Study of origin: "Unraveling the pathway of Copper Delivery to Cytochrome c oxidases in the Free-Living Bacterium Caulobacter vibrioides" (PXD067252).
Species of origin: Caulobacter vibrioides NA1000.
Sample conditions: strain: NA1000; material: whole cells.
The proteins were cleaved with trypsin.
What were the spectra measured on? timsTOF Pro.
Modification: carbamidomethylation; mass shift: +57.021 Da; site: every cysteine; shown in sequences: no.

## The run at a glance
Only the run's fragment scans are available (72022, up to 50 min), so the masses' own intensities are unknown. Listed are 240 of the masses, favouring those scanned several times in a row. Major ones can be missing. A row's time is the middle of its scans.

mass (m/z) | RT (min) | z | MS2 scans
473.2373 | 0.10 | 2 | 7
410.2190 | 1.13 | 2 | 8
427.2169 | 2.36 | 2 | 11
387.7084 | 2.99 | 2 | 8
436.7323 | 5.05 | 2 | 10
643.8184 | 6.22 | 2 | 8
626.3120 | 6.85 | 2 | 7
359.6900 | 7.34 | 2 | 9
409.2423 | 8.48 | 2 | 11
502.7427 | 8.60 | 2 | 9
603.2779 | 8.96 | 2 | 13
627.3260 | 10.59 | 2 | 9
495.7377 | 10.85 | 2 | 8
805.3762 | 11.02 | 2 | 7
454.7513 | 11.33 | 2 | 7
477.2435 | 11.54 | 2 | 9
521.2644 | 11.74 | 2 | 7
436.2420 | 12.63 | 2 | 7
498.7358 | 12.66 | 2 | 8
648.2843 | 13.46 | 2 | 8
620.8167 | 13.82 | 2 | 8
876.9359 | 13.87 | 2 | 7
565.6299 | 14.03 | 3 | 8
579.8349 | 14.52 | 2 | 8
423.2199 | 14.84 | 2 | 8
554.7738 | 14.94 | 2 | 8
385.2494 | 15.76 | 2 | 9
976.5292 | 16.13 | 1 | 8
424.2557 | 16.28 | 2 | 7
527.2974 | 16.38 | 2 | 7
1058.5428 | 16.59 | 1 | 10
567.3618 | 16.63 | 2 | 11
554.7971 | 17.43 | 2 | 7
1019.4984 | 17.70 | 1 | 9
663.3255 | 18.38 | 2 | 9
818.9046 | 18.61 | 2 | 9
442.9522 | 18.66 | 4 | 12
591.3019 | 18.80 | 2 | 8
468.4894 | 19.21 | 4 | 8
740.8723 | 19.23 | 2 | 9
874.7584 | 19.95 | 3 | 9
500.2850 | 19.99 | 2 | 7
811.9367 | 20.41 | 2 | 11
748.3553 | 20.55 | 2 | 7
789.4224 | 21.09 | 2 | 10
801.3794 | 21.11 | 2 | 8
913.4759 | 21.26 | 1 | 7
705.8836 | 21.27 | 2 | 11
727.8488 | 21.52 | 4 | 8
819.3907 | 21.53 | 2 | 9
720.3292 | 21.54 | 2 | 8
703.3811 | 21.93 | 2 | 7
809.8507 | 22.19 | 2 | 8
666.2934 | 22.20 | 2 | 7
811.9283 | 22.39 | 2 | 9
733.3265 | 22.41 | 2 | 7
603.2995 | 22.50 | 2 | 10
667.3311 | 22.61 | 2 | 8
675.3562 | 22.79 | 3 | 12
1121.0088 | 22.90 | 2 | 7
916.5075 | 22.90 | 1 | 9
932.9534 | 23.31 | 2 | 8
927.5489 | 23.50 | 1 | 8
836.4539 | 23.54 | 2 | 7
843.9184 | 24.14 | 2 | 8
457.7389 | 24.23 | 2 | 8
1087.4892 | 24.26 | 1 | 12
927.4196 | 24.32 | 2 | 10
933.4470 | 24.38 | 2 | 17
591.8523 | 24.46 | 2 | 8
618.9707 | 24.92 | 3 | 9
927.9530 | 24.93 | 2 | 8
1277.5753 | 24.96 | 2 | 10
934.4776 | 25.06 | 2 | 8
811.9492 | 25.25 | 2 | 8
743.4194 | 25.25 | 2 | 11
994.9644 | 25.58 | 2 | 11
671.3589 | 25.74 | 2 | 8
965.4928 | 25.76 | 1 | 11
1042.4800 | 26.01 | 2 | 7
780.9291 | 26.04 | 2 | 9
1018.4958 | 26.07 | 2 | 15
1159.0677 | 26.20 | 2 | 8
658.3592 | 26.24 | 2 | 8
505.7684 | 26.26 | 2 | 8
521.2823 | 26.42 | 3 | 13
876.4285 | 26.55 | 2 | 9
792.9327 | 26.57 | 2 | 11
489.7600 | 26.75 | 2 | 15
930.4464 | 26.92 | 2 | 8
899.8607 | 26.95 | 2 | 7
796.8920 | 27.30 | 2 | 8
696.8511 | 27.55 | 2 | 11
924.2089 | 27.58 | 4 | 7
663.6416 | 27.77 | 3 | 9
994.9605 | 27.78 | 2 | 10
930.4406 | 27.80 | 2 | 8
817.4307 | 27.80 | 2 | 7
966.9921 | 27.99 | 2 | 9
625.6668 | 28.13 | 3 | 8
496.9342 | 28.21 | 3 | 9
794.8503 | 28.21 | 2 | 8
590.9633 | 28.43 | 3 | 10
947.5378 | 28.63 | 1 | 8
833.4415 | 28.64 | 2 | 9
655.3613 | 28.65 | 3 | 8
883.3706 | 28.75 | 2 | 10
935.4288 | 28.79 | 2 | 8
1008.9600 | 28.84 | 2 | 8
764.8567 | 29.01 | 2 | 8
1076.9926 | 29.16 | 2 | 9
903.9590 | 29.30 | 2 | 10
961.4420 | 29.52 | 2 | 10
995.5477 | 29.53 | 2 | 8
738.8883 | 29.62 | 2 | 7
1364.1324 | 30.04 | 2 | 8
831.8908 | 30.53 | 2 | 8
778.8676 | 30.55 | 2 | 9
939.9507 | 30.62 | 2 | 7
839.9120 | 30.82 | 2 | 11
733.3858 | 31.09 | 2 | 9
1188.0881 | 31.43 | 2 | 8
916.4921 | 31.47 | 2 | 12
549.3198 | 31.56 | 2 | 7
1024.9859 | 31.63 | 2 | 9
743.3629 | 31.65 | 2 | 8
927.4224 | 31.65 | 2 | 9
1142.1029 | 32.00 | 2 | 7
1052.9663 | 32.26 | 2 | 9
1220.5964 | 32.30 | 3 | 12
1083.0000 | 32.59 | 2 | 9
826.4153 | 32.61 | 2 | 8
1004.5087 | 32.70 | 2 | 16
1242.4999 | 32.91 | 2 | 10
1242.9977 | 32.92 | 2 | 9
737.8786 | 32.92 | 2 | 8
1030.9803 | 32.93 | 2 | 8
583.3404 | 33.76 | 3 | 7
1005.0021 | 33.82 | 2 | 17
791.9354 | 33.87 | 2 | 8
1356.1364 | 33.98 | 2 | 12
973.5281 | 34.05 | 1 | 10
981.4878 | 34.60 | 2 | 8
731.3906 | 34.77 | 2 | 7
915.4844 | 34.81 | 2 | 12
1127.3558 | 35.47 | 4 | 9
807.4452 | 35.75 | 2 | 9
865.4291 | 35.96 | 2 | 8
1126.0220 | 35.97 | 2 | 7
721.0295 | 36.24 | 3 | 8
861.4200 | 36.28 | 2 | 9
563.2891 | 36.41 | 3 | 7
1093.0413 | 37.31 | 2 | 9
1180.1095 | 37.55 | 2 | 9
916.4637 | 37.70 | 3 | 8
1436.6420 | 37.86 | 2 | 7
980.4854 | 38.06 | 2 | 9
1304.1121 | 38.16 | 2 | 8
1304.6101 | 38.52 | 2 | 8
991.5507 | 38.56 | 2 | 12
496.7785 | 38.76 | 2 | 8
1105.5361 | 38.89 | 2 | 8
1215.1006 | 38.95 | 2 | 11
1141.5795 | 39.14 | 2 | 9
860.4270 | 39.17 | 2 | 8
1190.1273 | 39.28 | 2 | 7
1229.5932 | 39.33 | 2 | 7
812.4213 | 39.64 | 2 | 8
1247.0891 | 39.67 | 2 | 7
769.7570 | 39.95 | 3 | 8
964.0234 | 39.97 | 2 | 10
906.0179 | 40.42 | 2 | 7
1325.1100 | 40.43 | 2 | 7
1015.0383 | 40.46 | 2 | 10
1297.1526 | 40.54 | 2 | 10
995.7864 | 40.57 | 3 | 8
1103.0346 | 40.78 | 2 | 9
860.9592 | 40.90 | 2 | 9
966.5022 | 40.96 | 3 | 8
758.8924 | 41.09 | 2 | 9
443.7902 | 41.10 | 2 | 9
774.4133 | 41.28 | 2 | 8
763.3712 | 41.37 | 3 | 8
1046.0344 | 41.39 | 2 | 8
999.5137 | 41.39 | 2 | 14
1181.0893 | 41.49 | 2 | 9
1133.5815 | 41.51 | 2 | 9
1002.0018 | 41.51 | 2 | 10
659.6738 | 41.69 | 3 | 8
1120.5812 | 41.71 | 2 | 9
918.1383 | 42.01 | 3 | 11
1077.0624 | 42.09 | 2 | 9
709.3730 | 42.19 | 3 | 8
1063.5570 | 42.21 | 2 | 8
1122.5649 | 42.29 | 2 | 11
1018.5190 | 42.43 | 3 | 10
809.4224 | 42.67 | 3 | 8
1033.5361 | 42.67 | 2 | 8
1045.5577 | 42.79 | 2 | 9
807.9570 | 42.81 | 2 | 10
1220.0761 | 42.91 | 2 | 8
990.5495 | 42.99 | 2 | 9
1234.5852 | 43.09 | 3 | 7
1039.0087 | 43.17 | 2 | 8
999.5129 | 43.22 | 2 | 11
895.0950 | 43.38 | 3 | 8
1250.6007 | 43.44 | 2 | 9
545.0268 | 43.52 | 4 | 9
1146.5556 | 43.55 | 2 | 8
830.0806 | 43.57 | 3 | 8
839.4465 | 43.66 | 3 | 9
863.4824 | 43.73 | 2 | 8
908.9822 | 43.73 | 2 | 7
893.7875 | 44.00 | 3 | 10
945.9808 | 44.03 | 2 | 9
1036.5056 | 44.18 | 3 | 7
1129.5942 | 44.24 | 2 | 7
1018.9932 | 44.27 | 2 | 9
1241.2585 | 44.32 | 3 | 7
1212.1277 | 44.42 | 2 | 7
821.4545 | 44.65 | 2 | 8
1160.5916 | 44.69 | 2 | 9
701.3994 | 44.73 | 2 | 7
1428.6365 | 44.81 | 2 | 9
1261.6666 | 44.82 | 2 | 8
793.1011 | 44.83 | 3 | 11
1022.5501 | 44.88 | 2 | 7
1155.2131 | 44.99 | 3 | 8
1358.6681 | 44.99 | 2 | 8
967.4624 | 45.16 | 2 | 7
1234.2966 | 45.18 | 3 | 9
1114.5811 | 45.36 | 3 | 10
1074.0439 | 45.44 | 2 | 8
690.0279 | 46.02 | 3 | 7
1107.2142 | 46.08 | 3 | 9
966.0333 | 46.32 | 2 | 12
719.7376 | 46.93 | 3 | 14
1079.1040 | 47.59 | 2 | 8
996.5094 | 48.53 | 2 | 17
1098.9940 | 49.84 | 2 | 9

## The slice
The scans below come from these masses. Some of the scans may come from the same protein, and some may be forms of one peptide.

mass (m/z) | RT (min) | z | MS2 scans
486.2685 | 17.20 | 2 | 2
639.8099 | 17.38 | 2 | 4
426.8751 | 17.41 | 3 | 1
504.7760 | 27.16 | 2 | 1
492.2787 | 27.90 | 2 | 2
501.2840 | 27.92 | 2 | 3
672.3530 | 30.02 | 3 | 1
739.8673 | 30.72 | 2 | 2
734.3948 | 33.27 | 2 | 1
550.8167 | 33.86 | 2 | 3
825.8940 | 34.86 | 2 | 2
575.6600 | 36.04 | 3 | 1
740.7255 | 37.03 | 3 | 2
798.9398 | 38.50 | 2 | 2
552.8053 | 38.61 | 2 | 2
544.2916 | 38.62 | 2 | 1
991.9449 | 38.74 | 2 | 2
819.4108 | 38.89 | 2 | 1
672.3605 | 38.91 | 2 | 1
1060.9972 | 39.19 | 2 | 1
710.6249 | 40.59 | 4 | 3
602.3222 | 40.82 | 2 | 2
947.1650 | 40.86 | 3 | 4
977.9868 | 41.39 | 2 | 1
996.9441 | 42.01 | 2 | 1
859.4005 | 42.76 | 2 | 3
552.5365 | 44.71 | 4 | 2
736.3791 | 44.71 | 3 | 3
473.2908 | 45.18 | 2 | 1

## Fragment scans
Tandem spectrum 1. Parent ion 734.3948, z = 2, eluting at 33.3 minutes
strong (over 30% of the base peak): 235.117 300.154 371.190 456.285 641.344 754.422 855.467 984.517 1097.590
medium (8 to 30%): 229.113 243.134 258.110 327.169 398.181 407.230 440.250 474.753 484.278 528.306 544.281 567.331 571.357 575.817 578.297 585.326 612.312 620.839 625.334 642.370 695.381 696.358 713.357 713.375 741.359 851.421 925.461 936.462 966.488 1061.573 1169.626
Matched peaks: y3 +YPK = 407.230; y4 +H = 544.281; y5 +P = 641.344; y6 +L = 754.422; y7 +T = 855.467; y8 +E = 984.517; y9 +I = 1097.590; b3 +LDA = 300.154; b4 +A = 371.190; b5 +I = 484.278; b10 = 1061.573; y8-H2O = 966.488; y10-H2O²⁺ = 575.817; b7-H2O = 696.358; int(PH) = 235.117; int(IE) = 243.134; int(DAA) = 258.110; int(PHY) = 398.181
Best candidate: LDAAIETLPHYPK
Reliability: almost certain, 99%
Close rivals: nothing close
From: L-lysine 6-oxidase (CCNA_00591, A0A0H3C436)

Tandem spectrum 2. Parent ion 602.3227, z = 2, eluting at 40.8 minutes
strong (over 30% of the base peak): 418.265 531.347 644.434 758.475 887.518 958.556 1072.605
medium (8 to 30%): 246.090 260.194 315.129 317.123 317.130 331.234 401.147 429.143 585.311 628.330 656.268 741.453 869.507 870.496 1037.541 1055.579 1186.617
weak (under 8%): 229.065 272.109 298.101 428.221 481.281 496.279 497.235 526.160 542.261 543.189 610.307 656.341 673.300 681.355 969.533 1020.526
Matched peaks: y2 +LK = 260.194; y3 +A = 331.234; y4 +S = 418.265; y5 +L = 531.347; y6 +L = 644.434; y7 +N = 758.475; y8 +E = 887.518; y9 +A = 958.556; y10 +N = 1072.605; b2 +MN = 246.090; b3 +A = 317.130; b6 +ENL = 673.300; y7-NH3 = 741.453; y8-H2O = 869.507; y8-NH3 = 870.496; y10-NH3 = 1055.579; b2-NH3 = 229.065; b4-NH3 = 429.143; b5-NH3 = 543.189; b6-NH3 = 656.268; int(NAE) = 315.129
Best candidate: MNAENLLSALK
Reliability: almost certain, 99%
Close rivals: nothing close
From: Acid phosphatase (CCNA_00363, A0A0H3C548)

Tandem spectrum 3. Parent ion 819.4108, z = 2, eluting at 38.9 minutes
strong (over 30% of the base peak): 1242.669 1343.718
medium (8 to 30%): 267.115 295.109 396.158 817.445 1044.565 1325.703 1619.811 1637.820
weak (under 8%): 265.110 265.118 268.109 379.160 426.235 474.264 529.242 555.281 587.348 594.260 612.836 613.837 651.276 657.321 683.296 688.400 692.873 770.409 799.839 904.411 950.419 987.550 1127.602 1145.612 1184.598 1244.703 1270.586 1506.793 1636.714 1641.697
Matched peaks: y4 = 474.264; y5 +L = 587.348; y6 +T = 688.400; y7 +E = 817.445; y9 +GI = 987.550; y10 +G = 1044.565; y11 +T = 1145.612; y12 +P = 1242.669; y13 +T = 1343.718; y14 +Y = 1506.793; b2 +MY = 295.109; b3 +T = 396.158; b5 +PT = 594.260; b6 +G = 651.276; b9 +GIE = 950.419; y11-H2O = 1127.602; y12-H2O²⁺ = 612.836; y13-H2O = 1325.703; a2 = 267.115; prec = 1637.820; int(YT) = 265.118; int(PTGGI) = 426.235
Best candidate: MYTPTGGIETLGELR
Reliability: almost certain, 99%
Close rivals: nothing close
From: L-lysine 6-oxidase (CCNA_00591, A0A0H3C436)

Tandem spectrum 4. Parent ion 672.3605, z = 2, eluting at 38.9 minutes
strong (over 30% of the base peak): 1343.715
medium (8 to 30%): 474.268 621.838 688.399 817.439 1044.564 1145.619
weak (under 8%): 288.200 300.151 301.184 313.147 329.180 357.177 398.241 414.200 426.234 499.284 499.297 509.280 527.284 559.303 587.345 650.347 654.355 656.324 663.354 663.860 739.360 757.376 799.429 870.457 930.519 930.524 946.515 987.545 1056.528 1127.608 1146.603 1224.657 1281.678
Compared with scan 3, this peptide measures about 294.10 Da lighter. Recurring here: scan 3's y4, y5, y6, y7, y9, y10 and y11. Shifted by that mass: scan 3's b5 to 300.151 (b3 here), b6 to 357.177 (b4 here), b9 to 656.324 (b7 here).
Matched peaks: y2 +LR = 288.200; y4 +GE = 474.268; y5 +L = 587.345; y6 +T = 688.399; y7 +E = 817.439; y8 +I = 930.524; y9 +G = 987.545; y10 +G = 1044.564; y11 +T = 1145.619; y12²⁺ +P = 621.838; b3 +TPT = 300.151; b4 +G = 357.177; b5 +G = 414.200; b6 +I = 527.284; b7 +E = 656.324; b8 +T = 757.376; b9 +L = 870.457; b11 +GE = 1056.528; y7-H2O = 799.429; y11-H2O = 1127.608; y12-H2O = 1224.657; b6-H2O = 509.280; b8-H2O = 739.360; a4 = 329.180; a6 = 499.284; prec-H2O²⁺ = 663.354; prec = 1343.715; int(PTGGI) = 426.234; prec-H2O²⁺ M+1 = 663.860
Best candidate: TPTGGIETLGELR
Reliability: almost certain, 99%
Close rivals: nothing close
From: L-lysine 6-oxidase (CCNA_00591, A0A0H3C436)

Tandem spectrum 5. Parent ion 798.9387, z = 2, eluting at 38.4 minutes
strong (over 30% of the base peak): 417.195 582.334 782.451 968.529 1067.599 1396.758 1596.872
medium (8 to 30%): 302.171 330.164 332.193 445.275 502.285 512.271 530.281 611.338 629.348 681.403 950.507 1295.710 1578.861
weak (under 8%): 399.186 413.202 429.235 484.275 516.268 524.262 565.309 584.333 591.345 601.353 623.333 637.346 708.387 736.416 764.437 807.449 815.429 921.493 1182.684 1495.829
Matched peaks: y3 +ANK = 332.193; y4 +L = 445.275; y5 +H = 582.334; y6 +V = 681.403; y7 +T = 782.451; y8 +W = 968.529; y9 +V = 1067.599; y11 +DI = 1295.710; y12 +T = 1396.758; y13 +V = 1495.829; b3 +TVT = 302.171; b4 +D = 417.195; b5 +I = 530.281; b6 +V = 629.348; b7 +W = 815.429; y5-NH3 = 565.309; y7-H2O = 764.437; b4-H2O = 399.186; b5-H2O = 512.271; b6-H2O = 611.338; a5 = 502.285; a6 = 601.353; prec = 1596.872; int(TDI) = 330.164; int(VTDI) = 429.235; int(WTVH) = 524.262
Best candidate: TVTDIVWTVHLANK
Reliability: almost certain, 99%
Close rivals: nothing close
From: L-lysine 6-oxidase (CCNA_00591, A0A0H3C436)

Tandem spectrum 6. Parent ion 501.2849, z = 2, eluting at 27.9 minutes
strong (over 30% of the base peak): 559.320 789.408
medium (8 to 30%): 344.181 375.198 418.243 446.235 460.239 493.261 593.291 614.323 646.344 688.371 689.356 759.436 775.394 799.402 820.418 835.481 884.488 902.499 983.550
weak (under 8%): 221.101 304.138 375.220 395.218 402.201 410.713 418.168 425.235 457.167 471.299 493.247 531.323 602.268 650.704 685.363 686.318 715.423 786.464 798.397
Matched peaks: y3 +EAR = 375.198; y4 +A = 446.235; y5 +L = 559.320; y6 +E = 688.371; y7 +T = 789.408; y8 +L = 902.499; y8-H2O = 884.488; b4-H2O = 425.235; int(LTE) = 344.181
Best candidate: VLTELAEAR
Reliability: almost certain, 99%
Close rivals: nothing close
From: Shikimate kinase (aroK, B8H331)

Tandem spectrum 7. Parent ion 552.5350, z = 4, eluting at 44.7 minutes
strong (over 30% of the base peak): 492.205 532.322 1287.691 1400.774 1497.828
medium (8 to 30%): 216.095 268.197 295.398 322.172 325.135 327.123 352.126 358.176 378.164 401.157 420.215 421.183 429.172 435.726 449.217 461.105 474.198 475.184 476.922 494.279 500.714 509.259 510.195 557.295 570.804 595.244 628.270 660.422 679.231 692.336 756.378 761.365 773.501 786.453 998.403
Matched peaks: y4 = 532.322; y5 +K = 660.422; y6 +L = 773.501; y9²⁺ +DDH = 570.804; y10 +F = 1287.691; y11 +L = 1400.774; y12 +P = 1497.828; b4 = 492.205; b4-H2O = 474.198; b4-NH3 = 475.184; int(TEF) = 378.164
Best candidate: FNTEFAPLFDDHLKPIFR
Reliability: highly likely, 90%
Close rivals: nothing close
From: L-lysine 6-oxidase (CCNA_00591, A0A0H3C436)

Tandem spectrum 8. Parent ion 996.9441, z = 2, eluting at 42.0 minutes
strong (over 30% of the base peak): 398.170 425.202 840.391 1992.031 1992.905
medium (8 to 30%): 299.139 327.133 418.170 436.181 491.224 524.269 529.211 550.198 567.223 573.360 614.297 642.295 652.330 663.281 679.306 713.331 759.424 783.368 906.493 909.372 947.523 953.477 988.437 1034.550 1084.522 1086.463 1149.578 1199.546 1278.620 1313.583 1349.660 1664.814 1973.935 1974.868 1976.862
Matched peaks: y3 +YDK = 425.202; y4 +V = 524.269; y5 +Q = 652.330; y6 +M = 783.368; y7 +G = 840.391; y8 +L = 953.477; y9 +M = 1084.522; y10 +D = 1199.546; y11 +N = 1313.583; b4 = 436.181; b5 +M = 567.223; b8 +LND = 909.372; b4-H2O = 418.170; b5-NH3 = 550.198; b6-NH3 = 663.281; prec-NH3²⁺ = 988.437
Best candidate: ANSYMLNDMLGMQVYDK
Reliability: almost certain, 99%
Close rivals: nothing close
From: L-lysine 6-oxidase (CCNA_00591, A0A0H3C436)
Looks chimeric with: YYAMLAEDQFGEAEILK (2+), giving b2 = 327.133; b3 = 398.170; b4 = 529.211; y5 = 573.360; b5 = 642.295; b6 = 713.331; y7 = 759.424; y8 = 906.493; y9 = 1034.550; y10 = 1149.578; y11 = 1278.620; y12 = 1349.660; y15 = 1664.814

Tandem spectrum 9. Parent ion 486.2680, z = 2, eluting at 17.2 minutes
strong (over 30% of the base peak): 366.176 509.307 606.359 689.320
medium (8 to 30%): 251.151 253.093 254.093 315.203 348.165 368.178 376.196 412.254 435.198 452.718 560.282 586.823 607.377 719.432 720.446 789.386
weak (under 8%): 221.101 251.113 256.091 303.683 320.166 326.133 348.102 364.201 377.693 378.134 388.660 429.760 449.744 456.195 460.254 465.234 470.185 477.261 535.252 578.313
Matched peaks: y3 +PAK = 315.203; y4 +P = 412.254; y5 +P = 509.307; y6 +P = 606.359; y6²⁺ = 303.683; b2 +DH = 253.093; b3 +L = 366.176; b5 +PP = 560.282; b7²⁺ +PP = 377.693; b3-H2O = 348.165; b6-H2O²⁺ = 320.166; prec-H2O²⁺ = 477.261; int(HL) = 251.151; int(PPPPA) = 460.254
Best candidate: DHLPPPPAK
Reliability: almost certain, 99%
Close rivals: nothing close
From: Acid phosphatase (CCNA_00363, A0A0H3C548)

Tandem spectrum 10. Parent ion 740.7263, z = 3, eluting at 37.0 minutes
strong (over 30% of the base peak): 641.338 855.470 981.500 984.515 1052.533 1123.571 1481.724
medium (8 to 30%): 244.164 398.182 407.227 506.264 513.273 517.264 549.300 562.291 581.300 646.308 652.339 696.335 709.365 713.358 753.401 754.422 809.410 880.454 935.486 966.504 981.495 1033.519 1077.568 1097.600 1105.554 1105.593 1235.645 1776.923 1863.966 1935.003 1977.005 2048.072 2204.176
Against scan 1, this peptide measures about 752.38 Da heavier. Shared peaks include that scan's y3, y5, y6, y7, y8 and y9. Moved by the same mass: that scan's b3 to 1052.533 (b11 here), b4 to 1123.571 (b12 here).
Matched peaks: y2 +PK = 244.164; y3 +Y = 407.227; y5 +PH = 641.338; y6 +L = 754.422; y7 +T = 855.470; y8 +E = 984.515; y9 +I = 1097.600; y9²⁺ = 549.300; y16 = 1776.923; y17 +S = 1863.966; y18 +A = 1935.003; y19 +I = 2048.072; b6 = 581.300; b7 +A = 652.339; b10 +TLD = 981.500; b11 +A = 1052.533; b12 +A = 1123.571; b12²⁺ = 562.291; b19 = 1977.005; y8-H2O = 966.504; y16-NH3²⁺ = 880.454; b12-H2O = 1105.554; int(PHY) = 398.182
Best candidate: ATIASHATLDAAIETLPHYPK
Reliability: almost certain, 99%
Close rivals: nothing close
From: L-lysine 6-oxidase (CCNA_00591, A0A0H3C436)

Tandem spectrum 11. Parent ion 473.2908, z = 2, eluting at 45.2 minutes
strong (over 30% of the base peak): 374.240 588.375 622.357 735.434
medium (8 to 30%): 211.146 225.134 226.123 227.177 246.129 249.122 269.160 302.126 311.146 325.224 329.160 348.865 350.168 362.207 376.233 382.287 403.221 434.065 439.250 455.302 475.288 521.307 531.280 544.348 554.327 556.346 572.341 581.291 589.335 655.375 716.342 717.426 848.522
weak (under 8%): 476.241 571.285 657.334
Matched peaks: y3 +INK = 374.240; y4 +F = 521.307; y5 +T = 622.357; y6 +I = 735.434; y7 +I = 848.522; b2 +PI = 211.146; b5 +ITF = 572.341; y6-H2O = 717.426; b5-H2O = 554.327; a5 = 544.348; int(TF) = 249.122; int(ITF) = 362.207; int(IITF) = 475.288
Best candidate: PIITFINK
Reliability: almost certain, 99%
Close rivals: nothing close
From: Peptide chain release factor 3 (prfC, A0A0H3C769)

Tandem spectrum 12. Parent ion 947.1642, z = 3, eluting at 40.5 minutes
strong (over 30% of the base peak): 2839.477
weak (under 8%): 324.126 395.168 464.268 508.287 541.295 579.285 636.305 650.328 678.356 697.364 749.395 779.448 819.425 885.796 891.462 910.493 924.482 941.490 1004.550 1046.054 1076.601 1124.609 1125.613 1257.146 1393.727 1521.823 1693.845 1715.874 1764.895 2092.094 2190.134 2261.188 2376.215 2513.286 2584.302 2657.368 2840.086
Matched peaks: y4 = 508.287; y7 +TGL = 779.448; y8 +M = 910.493; y10 +TI = 1124.609; y13 +PGD = 1393.727; y13²⁺ = 697.364; y14 +K = 1521.823; y16 +GD = 1693.845; y17 +A = 1764.895; y21²⁺ = 1046.054; y22 +V = 2190.134; y23 +A = 2261.188; y24 +D = 2376.215; y25 +H = 2513.286; y25²⁺ = 1257.146; y26 +A = 2584.302; y27³⁺ +A = 885.796; b5 = 464.268; b6 +D = 579.285; b7 +A = 650.328; b8 +V = 749.395; b10 +AA = 891.462; b11 +I = 1004.550; b19 = 1715.874; prec-NH3³⁺ = 941.490; prec = 2839.477; int(AAHD) = 395.168; y10 M+1 = 1125.613
Best candidate: AIAAHDAVAAIAAGDKPGDTIMTGLAYVR
Reliability: almost certain, 99%
Close rivals: nothing close
From: L-lysine 6-oxidase (CCNA_00591, A0A0H3C436)

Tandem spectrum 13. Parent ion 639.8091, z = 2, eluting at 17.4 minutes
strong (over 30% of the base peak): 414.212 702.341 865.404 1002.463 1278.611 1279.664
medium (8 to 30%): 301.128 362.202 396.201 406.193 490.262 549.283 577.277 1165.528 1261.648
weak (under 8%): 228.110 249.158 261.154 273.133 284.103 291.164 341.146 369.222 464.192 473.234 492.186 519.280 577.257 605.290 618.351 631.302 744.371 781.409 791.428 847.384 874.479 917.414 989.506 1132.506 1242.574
Matched peaks: y3 +GGK = 261.154; y4 +T = 362.202; y5 +Q = 490.262; y6 +D = 605.290; y7 +P = 702.341; y8 +Y = 865.404; y9 +H = 1002.463; y10 +Y = 1165.528; b3 +IYH = 414.212; b4 +Y = 577.277; b7 +PDQ = 917.414; b10 +TGG = 1132.506; y5-NH3 = 473.234; b3-H2O = 396.201; a2 = 249.158; a4 = 549.283; prec-NH3²⁺ = 631.302; prec = 1278.611; int(YH-CO) = 273.133; int(YH) = 301.128; int(PDQ) = 341.146; int(YHY) = 464.192
Best candidate: IYHYPDQTGGK
Reliability: almost certain, 99%
Close rivals: nothing close
From: L-lysine 6-oxidase (CCNA_00591, A0A0H3C436)

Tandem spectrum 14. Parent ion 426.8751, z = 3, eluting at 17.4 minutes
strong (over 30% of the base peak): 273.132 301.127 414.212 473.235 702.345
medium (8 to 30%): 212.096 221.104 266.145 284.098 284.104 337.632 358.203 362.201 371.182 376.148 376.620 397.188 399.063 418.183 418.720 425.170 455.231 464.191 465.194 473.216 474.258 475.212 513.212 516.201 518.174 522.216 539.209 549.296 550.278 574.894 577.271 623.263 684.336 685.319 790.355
The same neutral mass as scan 13, in a different charge state and at about the same time. The peaks in common include that scan's b3, b4, y4 and y7.
Matched peaks: y4 = 362.201; y7 +PDQ = 702.345; b3 +IYH = 414.212; b4 +Y = 577.271; y5-NH3 = 473.235; y7-H2O = 684.336; y7-NH3 = 685.319; int(YPD) = 376.148; int(YHY) = 464.191; int(HYPD) = 513.212
Best candidate: IYHYPDQTGGK
Reliability: highly likely, 90%
Close rivals: nothing close
From: L-lysine 6-oxidase (CCNA_00591, A0A0H3C436)

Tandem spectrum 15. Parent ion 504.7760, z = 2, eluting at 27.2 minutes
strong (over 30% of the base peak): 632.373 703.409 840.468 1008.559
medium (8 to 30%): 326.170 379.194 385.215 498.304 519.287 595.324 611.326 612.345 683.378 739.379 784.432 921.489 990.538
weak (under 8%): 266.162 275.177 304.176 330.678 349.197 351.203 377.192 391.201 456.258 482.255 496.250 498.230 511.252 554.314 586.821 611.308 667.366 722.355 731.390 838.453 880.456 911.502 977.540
Matched peaks: y3 +THK = 385.215; y4 +L = 498.304; y5 +N = 612.345; y6 +A = 683.378; y7 +T = 784.432; b3 +[Gln->pyro-Glu]-QLT = 326.170; b5 +AN = 511.252; y2-H2O = 266.162; y5-NH3 = 595.324; b4-H2O = 379.194
Best candidate: [Gln->pyro-Glu]-QLTANLTHK
Reliability: almost certain, 99%
Close rivals: nothing close
From: Ferrichrome-iron receptor (CCNA_01856, A0A0H3C999)

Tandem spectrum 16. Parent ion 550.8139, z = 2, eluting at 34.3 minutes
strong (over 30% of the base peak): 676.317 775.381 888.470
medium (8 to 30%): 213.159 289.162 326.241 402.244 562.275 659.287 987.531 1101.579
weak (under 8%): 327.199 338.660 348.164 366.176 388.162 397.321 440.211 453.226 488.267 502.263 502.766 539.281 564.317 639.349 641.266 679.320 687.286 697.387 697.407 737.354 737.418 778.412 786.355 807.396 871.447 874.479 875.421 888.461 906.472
Matched peaks: y3 +GGR = 289.162; y4 +L = 402.244; y5 +C = 562.275; y6 +N = 676.317; y6²⁺ = 338.660; y7 +V = 775.381; y8 +L = 888.470; y9 +V = 987.531; b2 +IV = 213.159; b3 +L = 326.241; y6-NH3 = 659.287; y8-NH3 = 871.447; int(LVN) = 327.199; int(NCL) = 388.162
Best candidate: IVLVNCLGGR
Reliability: almost certain, 99%
Close rivals: nothing close
From: L-lysine 6-oxidase (CCNA_00591, A0A0H3C436)

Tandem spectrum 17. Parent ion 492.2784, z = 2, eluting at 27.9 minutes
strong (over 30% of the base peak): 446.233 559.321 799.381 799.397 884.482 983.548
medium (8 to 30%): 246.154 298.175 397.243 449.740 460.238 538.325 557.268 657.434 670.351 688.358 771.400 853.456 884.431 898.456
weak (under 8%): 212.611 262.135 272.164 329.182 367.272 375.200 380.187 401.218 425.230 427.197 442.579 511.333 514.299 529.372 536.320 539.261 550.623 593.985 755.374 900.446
Against scan 6, this peptide measures about 18.01 Da lighter. Shared peaks include scan 6's y3, y4, y5 and y6. Shifted by that mass: scan 6's y7 to 771.400, y8 to 884.482.
Matched peaks: y2 +AR = 246.154; y3 +E = 375.200; y4 +A = 446.233; y5 +L = 559.321; y6 +E = 688.358; y7 +T[Dehydrated] = 771.400; y8 +L = 884.482; b5 = 538.325; y6-H2O = 670.351; prec = 983.548
Best candidate: VLT[Dehydrated]ELAEAR
Reliability: more likely than not, 80%
Close rivals: VLTE[Dehydrated]LAEAR, less likely, 10%
From: Shikimate kinase (aroK, B8H331)

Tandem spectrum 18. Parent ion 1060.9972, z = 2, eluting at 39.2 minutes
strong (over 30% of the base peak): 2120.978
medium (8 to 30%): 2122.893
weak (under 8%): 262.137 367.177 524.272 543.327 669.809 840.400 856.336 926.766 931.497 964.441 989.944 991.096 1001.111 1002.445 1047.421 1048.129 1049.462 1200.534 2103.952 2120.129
Matched peaks: y2 +DK = 262.137; y4 +VY = 524.272; y7 +GMQ = 840.400; b12²⁺ = 669.809; prec = 2120.978
Best candidate: KANSYMLNDMLGMQVYDK
Reliability: about even, 60%
Close rivals: nothing close
From: L-lysine 6-oxidase (CCNA_00591, A0A0H3C436), if the peptide is right

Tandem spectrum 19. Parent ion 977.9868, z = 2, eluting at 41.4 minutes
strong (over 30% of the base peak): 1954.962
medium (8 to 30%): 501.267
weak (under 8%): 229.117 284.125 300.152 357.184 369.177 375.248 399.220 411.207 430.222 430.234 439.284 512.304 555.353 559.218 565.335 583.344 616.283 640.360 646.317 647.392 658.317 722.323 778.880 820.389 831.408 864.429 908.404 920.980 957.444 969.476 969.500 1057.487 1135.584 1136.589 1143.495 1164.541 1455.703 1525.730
Matched peaks: y4 = 430.234; y5 +A = 501.267; y6 +D = 616.283; y8 +GF = 820.389; y9 +H = 957.444; y12²⁺ +ATW = 658.317; y14²⁺ +AG = 722.323; y15²⁺ +L = 778.880; b2 +DL = 229.117; b3 +A = 300.152; b4 +V = 399.220; b5 +L = 512.304; b6 +A = 583.344; b7 +G = 640.360; b11 = 1135.584; b15 = 1525.730; b6-H2O = 565.335; b17-H2O²⁺ = 831.408; prec-NH3²⁺ = 969.476; prec = 1954.962; int(DAP) = 284.125; b11 M+1 = 1136.589
Best candidate: DLAVLAGATWHGFDAPGEK
Reliability: almost certain, 99%
Close rivals: nothing close
From: Capsular polysaccharide biosynthesis protein (CCNA_00668, A0A0H3C7I7)

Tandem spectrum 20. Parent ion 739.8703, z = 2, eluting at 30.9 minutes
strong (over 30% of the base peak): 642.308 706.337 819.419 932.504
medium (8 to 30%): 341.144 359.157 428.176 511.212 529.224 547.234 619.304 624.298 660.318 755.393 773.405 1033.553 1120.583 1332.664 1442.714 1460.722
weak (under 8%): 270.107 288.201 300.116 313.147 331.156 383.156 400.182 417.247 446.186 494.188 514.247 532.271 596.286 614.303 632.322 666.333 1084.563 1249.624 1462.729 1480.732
Matched peaks: y2 +LR = 288.201; y3 +E = 417.247; y4 +D = 532.271; y5 +S = 619.304; y6 +S = 706.337; y7 +I = 819.419; y8 +I = 932.504; y9 +T = 1033.553; y10 +S = 1120.583; y11 +E = 1249.624; b4 = 359.157; b5 +S = 446.186; b6 +T = 547.234; b7 +I = 660.318; b8 +I = 773.405; y12-H2O = 1332.664; b4-H2O = 341.144; b5-H2O = 428.176; b6-H2O = 529.224; b7-H2O = 642.308; b8-H2O = 755.393; a7 = 632.322
Best candidate: AGTESTIISSDELR
Reliability: almost certain, 99%
Close rivals: nothing close
From: L-lysine 6-oxidase (CCNA_00591, A0A0H3C436)

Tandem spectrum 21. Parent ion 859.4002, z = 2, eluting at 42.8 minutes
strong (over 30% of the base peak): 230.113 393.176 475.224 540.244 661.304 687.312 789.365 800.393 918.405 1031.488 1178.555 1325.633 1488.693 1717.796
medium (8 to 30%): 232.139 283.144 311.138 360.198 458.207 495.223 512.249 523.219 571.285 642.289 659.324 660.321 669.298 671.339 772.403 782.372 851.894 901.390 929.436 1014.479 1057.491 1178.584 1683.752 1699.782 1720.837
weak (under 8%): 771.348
Matched peaks: y2 +GR = 232.139; y3 +Q = 360.198; y4 +D = 475.224; y5 +W = 661.304; y6 +Q = 789.365; y7 +E = 918.405; y8 +L = 1031.488; y9 +F = 1178.555; y10 +F = 1325.633; y11 +Y = 1488.693; b2 +TQ = 230.113; b3 +Y = 393.176; b4 +F = 540.244; b5 +F = 687.312; b6 +L = 800.393; b7 +E = 929.436; b8 +Q = 1057.491; y6-H2O = 771.348; b4-NH3 = 523.219; b5-H2O = 669.298; a4 = 512.249; a6 = 772.403; prec = 1717.796; int(YF-CO) = 283.144; int(YF) = 311.138; int(YFF) = 458.207
Best candidate: TQYFFLEQWDQGR
Reliability: almost certain, 99%
Close rivals: nothing close
From: L-lysine 6-oxidase (CCNA_00591, A0A0H3C436)

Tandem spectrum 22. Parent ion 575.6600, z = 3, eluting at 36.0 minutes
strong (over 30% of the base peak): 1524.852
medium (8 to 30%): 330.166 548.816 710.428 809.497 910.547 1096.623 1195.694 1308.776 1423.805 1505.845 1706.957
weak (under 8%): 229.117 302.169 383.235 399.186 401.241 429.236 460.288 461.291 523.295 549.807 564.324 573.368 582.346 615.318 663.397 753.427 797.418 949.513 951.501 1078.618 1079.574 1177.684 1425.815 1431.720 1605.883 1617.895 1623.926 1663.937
Relative to scan 5, this peptide measures about 128.10 Da heavier. Recurring here: scan 5's b3. Moved by the same mass: that scan's y3 to 460.288 (y4 here), y4 to 573.368 (y5 here), y5 to 710.428 (y6 here), y6 to 809.497 (y7 here), y7 to 910.547 (y8 here).
Matched peaks: y4 = 460.288; y5 +L = 573.368; y6 +H = 710.428; y7 +V = 809.497; y8 +T = 910.547; y9 +W = 1096.623; y9²⁺ = 548.816; y10 +V = 1195.694; y11 +I = 1308.776; y12 +D = 1423.805; y13 +T = 1524.852; y14 +V = 1623.926; b3 +TVT = 302.169; y9-H2O = 1078.618; y10-H2O = 1177.684; b4-H2O = 399.186; b7-H2O = 797.418; int(DI) = 229.117; int(TDI) = 330.166; int(VTDI) = 429.236
Best candidate: TVTDIVWTVHLANKK
Reliability: almost certain, 99%
Close rivals: nothing close
From: L-lysine 6-oxidase (CCNA_00591, A0A0H3C436)

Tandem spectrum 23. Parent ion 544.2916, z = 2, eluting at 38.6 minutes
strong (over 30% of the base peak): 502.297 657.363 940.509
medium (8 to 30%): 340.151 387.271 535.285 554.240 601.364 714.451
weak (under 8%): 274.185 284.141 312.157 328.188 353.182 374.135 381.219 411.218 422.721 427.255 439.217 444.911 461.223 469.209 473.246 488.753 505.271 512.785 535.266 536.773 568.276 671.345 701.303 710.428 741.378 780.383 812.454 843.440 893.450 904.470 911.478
Matched peaks: y2 +VR = 274.185; y3 +I = 387.271; y4 +D = 502.297; y5 +V = 601.364; y6 +L = 714.451; y8 +Q[Ammonia-loss]D = 940.509; b3 +FQ[Ammonia-loss]D = 374.135; b6 +LVD = 701.303; y7-NH3 = 812.454; b4-H2O = 469.209; b5-H2O = 568.276; prec-H2O²⁺ = 535.285; int(DLV) = 328.188; int(Q[Ammonia-loss]DL) = 340.151; int(VDIV) = 427.255; int(Q[Ammonia-loss]DLV) = 439.217
Best candidate: FQ[Ammonia-loss]DLVDIVR
Reliability: more likely than not, 70%
Close rivals: nothing close
From: L-lysine 6-oxidase (CCNA_00591, A0A0H3C436), if the peptide is right

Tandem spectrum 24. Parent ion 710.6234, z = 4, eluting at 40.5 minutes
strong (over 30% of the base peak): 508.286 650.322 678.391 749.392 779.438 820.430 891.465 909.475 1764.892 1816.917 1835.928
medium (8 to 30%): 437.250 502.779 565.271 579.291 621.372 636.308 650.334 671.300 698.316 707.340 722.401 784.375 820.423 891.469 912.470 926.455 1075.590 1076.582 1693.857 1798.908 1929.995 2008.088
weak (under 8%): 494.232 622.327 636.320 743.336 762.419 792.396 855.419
Same neutral mass as scan 12, at another charge and at about the same time. Recurring here: that scan's b6, b7, b8, b10, y4, y7, y16 and y17.
Matched peaks: y3 +YVR = 437.250; y4 +A = 508.286; y5 +L = 621.372; y6 +G = 678.391; y7 +T = 779.438; y16 = 1693.857; y17 +A = 1764.892; y18 +A = 1835.928; b6 = 579.291; b7 +A = 650.322; b8 +V = 749.392; b9 +A = 820.430; b10 +A = 891.469; b11²⁺ +I = 502.779; b12 +A = 1075.590; b20 = 1816.917; b21 +I = 1929.995; y7-NH3 = 762.419; b20-H2O = 1798.908; a7 = 622.327
Best candidate: AIAAHDAVAAIAAGDKPGDTIMTGLAYVR
Reliability: almost certain, 99%
Close rivals: nothing close
From: L-lysine 6-oxidase (CCNA_00591, A0A0H3C436)

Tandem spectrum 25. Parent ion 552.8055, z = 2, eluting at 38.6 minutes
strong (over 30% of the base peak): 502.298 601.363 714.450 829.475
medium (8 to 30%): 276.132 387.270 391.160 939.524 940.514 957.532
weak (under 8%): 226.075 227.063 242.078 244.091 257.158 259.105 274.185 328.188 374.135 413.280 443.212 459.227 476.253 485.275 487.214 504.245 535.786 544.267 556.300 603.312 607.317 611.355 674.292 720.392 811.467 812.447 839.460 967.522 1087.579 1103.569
Matched peaks: y2 +VR = 274.185; y3 +I = 387.270; y4 +D = 502.298; y5 +V = 601.363; y6 +L = 714.450; y7 +D = 829.475; y8 +Q = 957.532; b2 +FQ = 276.132; b3 +D = 391.160; b4 +L = 504.245; b5 +V = 603.312; y2-NH3 = 257.158; y4-NH3 = 485.275; y7-H2O = 811.467; y7-NH3 = 812.447; y8-H2O = 939.524; y8-NH3 = 940.514; b2-NH3 = 259.105; b3-NH3 = 374.135; b4-NH3 = 487.214; a4 = 476.253; int(QD) = 244.091; int(DLV) = 328.188; int(DLVD) = 443.212
Best candidate: FQDLVDIVR
Reliability: almost certain, 99%
Close rivals: nothing close
From: L-lysine 6-oxidase (CCNA_00591, A0A0H3C436)

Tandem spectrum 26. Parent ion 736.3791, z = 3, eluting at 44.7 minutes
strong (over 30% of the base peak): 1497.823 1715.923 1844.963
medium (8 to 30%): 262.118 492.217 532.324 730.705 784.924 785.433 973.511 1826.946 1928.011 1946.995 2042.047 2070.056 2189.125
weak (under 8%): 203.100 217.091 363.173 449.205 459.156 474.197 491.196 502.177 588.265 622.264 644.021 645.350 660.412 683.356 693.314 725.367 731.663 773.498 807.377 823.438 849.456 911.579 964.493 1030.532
The same neutral mass as scan 7, at another charge and at about the same time. Recurring here: scan 7's b4, y4, y5, y6 and y12.
Matched peaks: y4 = 532.324; y5 +K = 660.412; y6 +L = 773.498; y12 = 1497.823; y13²⁺ +A = 784.924; y14 +F = 1715.923; y15 +E = 1844.963; y16²⁺ +T = 973.511; y17²⁺ +N = 1030.532; b2 +FN = 262.118; b4 +TE = 492.217; b7 +FAP = 807.377; y14-H2O²⁺ = 849.456; y15-H2O = 1826.946; y16-H2O = 1928.011; y16-H2O²⁺ = 964.493; y17-H2O = 2042.047; b4-H2O = 474.197; prec-NH3³⁺ = 730.705; int(TEFA) = 449.205; int(PLFDD) = 588.265
Best candidate: FNTEFAPLFDDHLKPIFR
Reliability: almost certain, 99%
Close rivals: nothing close
From: L-lysine 6-oxidase (CCNA_00591, A0A0H3C436)

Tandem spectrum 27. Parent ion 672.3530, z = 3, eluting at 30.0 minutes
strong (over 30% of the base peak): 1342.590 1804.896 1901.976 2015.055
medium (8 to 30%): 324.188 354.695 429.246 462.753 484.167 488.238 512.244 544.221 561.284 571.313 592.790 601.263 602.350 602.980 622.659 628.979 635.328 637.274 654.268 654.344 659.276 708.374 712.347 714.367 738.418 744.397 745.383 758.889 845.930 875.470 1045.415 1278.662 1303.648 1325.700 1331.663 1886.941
Matched peaks: y4 = 429.246; y6 +AA = 571.313; y7 +H = 708.374; y7²⁺ = 354.695; y17²⁺ = 845.930; y18 +N = 1804.896; y19 +P = 1901.976; b8 = 738.418; b9 +H = 875.470; b13²⁺ = 654.344; b14-NH3²⁺ = 714.367; prec = 2015.055; int(PNGGSV) = 512.244
Best candidate: LPNGGSVLHMTTVHAAPGQK
Reliability: highly likely, 90%
Close rivals: nothing close
From: Polyketide cyclase/dehydrase-family protein (CCNA_03814, A0A0H3CE58)

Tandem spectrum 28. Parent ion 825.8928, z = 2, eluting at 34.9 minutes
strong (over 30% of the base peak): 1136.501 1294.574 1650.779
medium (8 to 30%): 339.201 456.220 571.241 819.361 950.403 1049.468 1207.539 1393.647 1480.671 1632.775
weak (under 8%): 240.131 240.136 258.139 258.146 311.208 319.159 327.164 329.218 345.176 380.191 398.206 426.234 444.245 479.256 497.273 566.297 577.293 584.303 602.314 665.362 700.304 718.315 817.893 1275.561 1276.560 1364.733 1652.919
Matched peaks: y3 +DGK = 319.159; y4 +H = 456.220; y5 +D = 571.241; y6 +F = 718.315; y7 +T = 819.361; y8 +M = 950.403; y9 +V = 1049.468; y10 +S = 1136.501; y11 +A = 1207.539; y12 +S = 1294.574; y13 +V = 1393.647; y14 +S = 1480.671; b3 +GIS = 258.146; b5 +VS = 444.245; b7 +AS = 602.314; y6-H2O = 700.304; y12-H2O = 1276.560; b3-H2O = 240.136; b4-H2O = 339.201; b5-H2O = 426.234; b6-H2O = 497.273; b7-H2O = 584.303; prec = 1650.779; int(SVSA) = 345.176
Best candidate: GISVSASVMTFDHDGK
Reliability: almost certain, 99%
Close rivals: nothing close
From: Peptide chain release factor 3 (prfC, A0A0H3C769)

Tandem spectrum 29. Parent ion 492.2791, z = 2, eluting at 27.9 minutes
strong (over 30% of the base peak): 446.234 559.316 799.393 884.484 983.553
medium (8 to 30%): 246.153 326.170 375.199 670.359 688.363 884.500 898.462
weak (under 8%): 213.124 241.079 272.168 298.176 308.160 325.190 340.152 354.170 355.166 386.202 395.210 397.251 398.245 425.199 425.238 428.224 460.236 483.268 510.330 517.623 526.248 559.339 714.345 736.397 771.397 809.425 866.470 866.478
Against scan 6, this peptide measures about 18.01 Da lighter. Shared peaks include scan 6's y3, y4, y5 and y6. Moved by the same mass: that scan's y7 to 771.397, y8 to 884.484.
Matched peaks: y2 +AR = 246.153; y3 +E = 375.199; y4 +A = 446.234; y5 +L = 559.316; y6 +E = 688.363; y7 +T[Dehydrated] = 771.397; y7²⁺ = 386.202; y8 +L = 884.484; b4 = 425.238; b8 = 809.425; y4-H2O = 428.224; y6-H2O = 670.359; y8-H2O = 866.470; prec-H2O²⁺ = 483.268; prec = 983.553; int(LT[Dehydrated]E-H2O) = 308.160; int(LT[Dehydrated]E) = 326.170
Best candidate: VLT[Dehydrated]ELAEAR
Reliability: highly likely, 85%
Close rivals: nothing close
From: Shikimate kinase (aroK, B8H331)

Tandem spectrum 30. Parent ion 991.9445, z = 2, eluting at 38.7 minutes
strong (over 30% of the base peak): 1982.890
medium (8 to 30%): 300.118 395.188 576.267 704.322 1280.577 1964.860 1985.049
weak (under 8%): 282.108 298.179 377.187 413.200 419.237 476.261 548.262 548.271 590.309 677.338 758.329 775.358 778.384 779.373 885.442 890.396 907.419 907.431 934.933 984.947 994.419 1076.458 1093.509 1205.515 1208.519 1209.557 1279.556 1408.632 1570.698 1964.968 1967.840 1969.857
Matched peaks: y3 +PFR = 419.237; y4 +G = 476.261; y6 +GG = 590.309; y7 +S = 677.338; y8 +T = 778.384; y9 +E = 907.431; y10 +W = 1093.509; y11 +D = 1208.519; y12 +A = 1279.556; y14 +YQ = 1570.698; b3 +DPS = 300.118; b4 +I = 413.200; b5 +Y = 576.267; b6 +Q = 704.322; b7 +A = 775.358; b8 +D = 890.396; b9 +W = 1076.458; b10 +E = 1205.515; b3-H2O = 282.108; b4-H2O = 395.188; b7-NH3 = 758.329; a5 = 548.271; prec = 1982.890; int(PSI) = 298.179
Best candidate: DPSIYQADWETSGGGPFR
Reliability: almost certain, 99%
Close rivals: nothing close
From: L-lysine 6-oxidase (CCNA_00591, A0A0H3C436)

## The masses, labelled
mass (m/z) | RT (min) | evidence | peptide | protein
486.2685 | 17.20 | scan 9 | DHLPPPPAK | Acid phosphatase (A0A0H3C548)
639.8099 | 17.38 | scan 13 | IYHYPDQTGGK | L-lysine 6-oxidase (A0A0H3C436)
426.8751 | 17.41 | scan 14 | IYHYPDQTGGK | L-lysine 6-oxidase (A0A0H3C436)
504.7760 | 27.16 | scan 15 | [Gln->pyro-Glu]-QLTANLTHK | Ferrichrome-iron receptor (A0A0H3C999)
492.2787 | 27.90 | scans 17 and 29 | VLT[Dehydrated]ELAEAR | aroK
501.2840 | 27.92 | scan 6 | VLTELAEAR | aroK
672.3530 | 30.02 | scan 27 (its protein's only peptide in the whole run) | LPNGGSVLHMTTVHAAPGQK | Polyketide cyclase/dehydrase-family protein (A0A0H3CE58) (rests on one peptide)
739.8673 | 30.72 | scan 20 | AGTESTIISSDELR | L-lysine 6-oxidase (A0A0H3C436)
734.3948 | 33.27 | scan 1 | LDAAIETLPHYPK | L-lysine 6-oxidase (A0A0H3C436)
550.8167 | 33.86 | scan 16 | IVLVNCLGGR | L-lysine 6-oxidase (A0A0H3C436)
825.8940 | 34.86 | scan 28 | GISVSASVMTFDHDGK | prfC
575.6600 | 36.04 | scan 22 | TVTDIVWTVHLANKK | L-lysine 6-oxidase (A0A0H3C436)
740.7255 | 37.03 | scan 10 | ATIASHATLDAAIETLPHYPK | L-lysine 6-oxidase (A0A0H3C436)
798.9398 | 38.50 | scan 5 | TVTDIVWTVHLANK | L-lysine 6-oxidase (A0A0H3C436)
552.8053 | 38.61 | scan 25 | FQDLVDIVR | L-lysine 6-oxidase (A0A0H3C436)
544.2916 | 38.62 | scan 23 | FQ[Ammonia-loss]DLVDIVR (uncertain) | L-lysine 6-oxidase (A0A0H3C436), if the peptide is right
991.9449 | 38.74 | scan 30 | DPSIYQADWETSGGGPFR | L-lysine 6-oxidase (A0A0H3C436)
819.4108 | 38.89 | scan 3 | MYTPTGGIETLGELR | L-lysine 6-oxidase (A0A0H3C436)
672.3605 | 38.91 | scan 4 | TPTGGIETLGELR | L-lysine 6-oxidase (A0A0H3C436)
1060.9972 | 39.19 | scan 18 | KANSYMLNDMLGMQVYDK (uncertain) | L-lysine 6-oxidase (A0A0H3C436), if the peptide is right
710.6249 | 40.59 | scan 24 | AIAAHDAVAAIAAGDKPGDTIMTGLAYVR | L-lysine 6-oxidase (A0A0H3C436)
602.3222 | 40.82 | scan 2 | MNAENLLSALK | Acid phosphatase (A0A0H3C548)
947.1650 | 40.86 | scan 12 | AIAAHDAVAAIAAGDKPGDTIMTGLAYVR | L-lysine 6-oxidase (A0A0H3C436)
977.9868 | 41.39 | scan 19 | DLAVLAGATWHGFDAPGEK | Capsular polysaccharide biosynthesis protein (A0A0H3C7I7)
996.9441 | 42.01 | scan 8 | ANSYMLNDMLGMQVYDK | L-lysine 6-oxidase (A0A0H3C436)
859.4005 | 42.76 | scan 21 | TQYFFLEQWDQGR | L-lysine 6-oxidase (A0A0H3C436)
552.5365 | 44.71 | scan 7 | FNTEFAPLFDDHLKPIFR | L-lysine 6-oxidase (A0A0H3C436)
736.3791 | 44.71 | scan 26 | FNTEFAPLFDDHLKPIFR | L-lysine 6-oxidase (A0A0H3C436)
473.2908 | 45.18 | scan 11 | PIITFINK | prfC

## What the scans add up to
- Scans 1, 3, 4, 5, 7, 8, 10, 12, 13, 14, 16, 20, 21, 22, 24, 25, 26 and 30: 15 peptides of L-lysine 6-oxidase (CCNA_00591, A0A0H3C436). These scans cover residues 54-67, 82-92, 113-144, 192-212, 222-236, 351-368, 383-411, 443-455, 473-482, 495-512 and 630-638 of its 687 residues. Scans 18 and 23 may belong here too.
- Scans 2 and 9: 2 peptides of Acid phosphatase (CCNA_00363, A0A0H3C548). These scans cover residues 39-47 and 205-215 of its 258 residues.
- Scans 11 and 28: 2 peptides of Peptide chain release factor 3 (prfC, A0A0H3C769). These scans cover residues 66-81 and 135-142 of its 534 residues.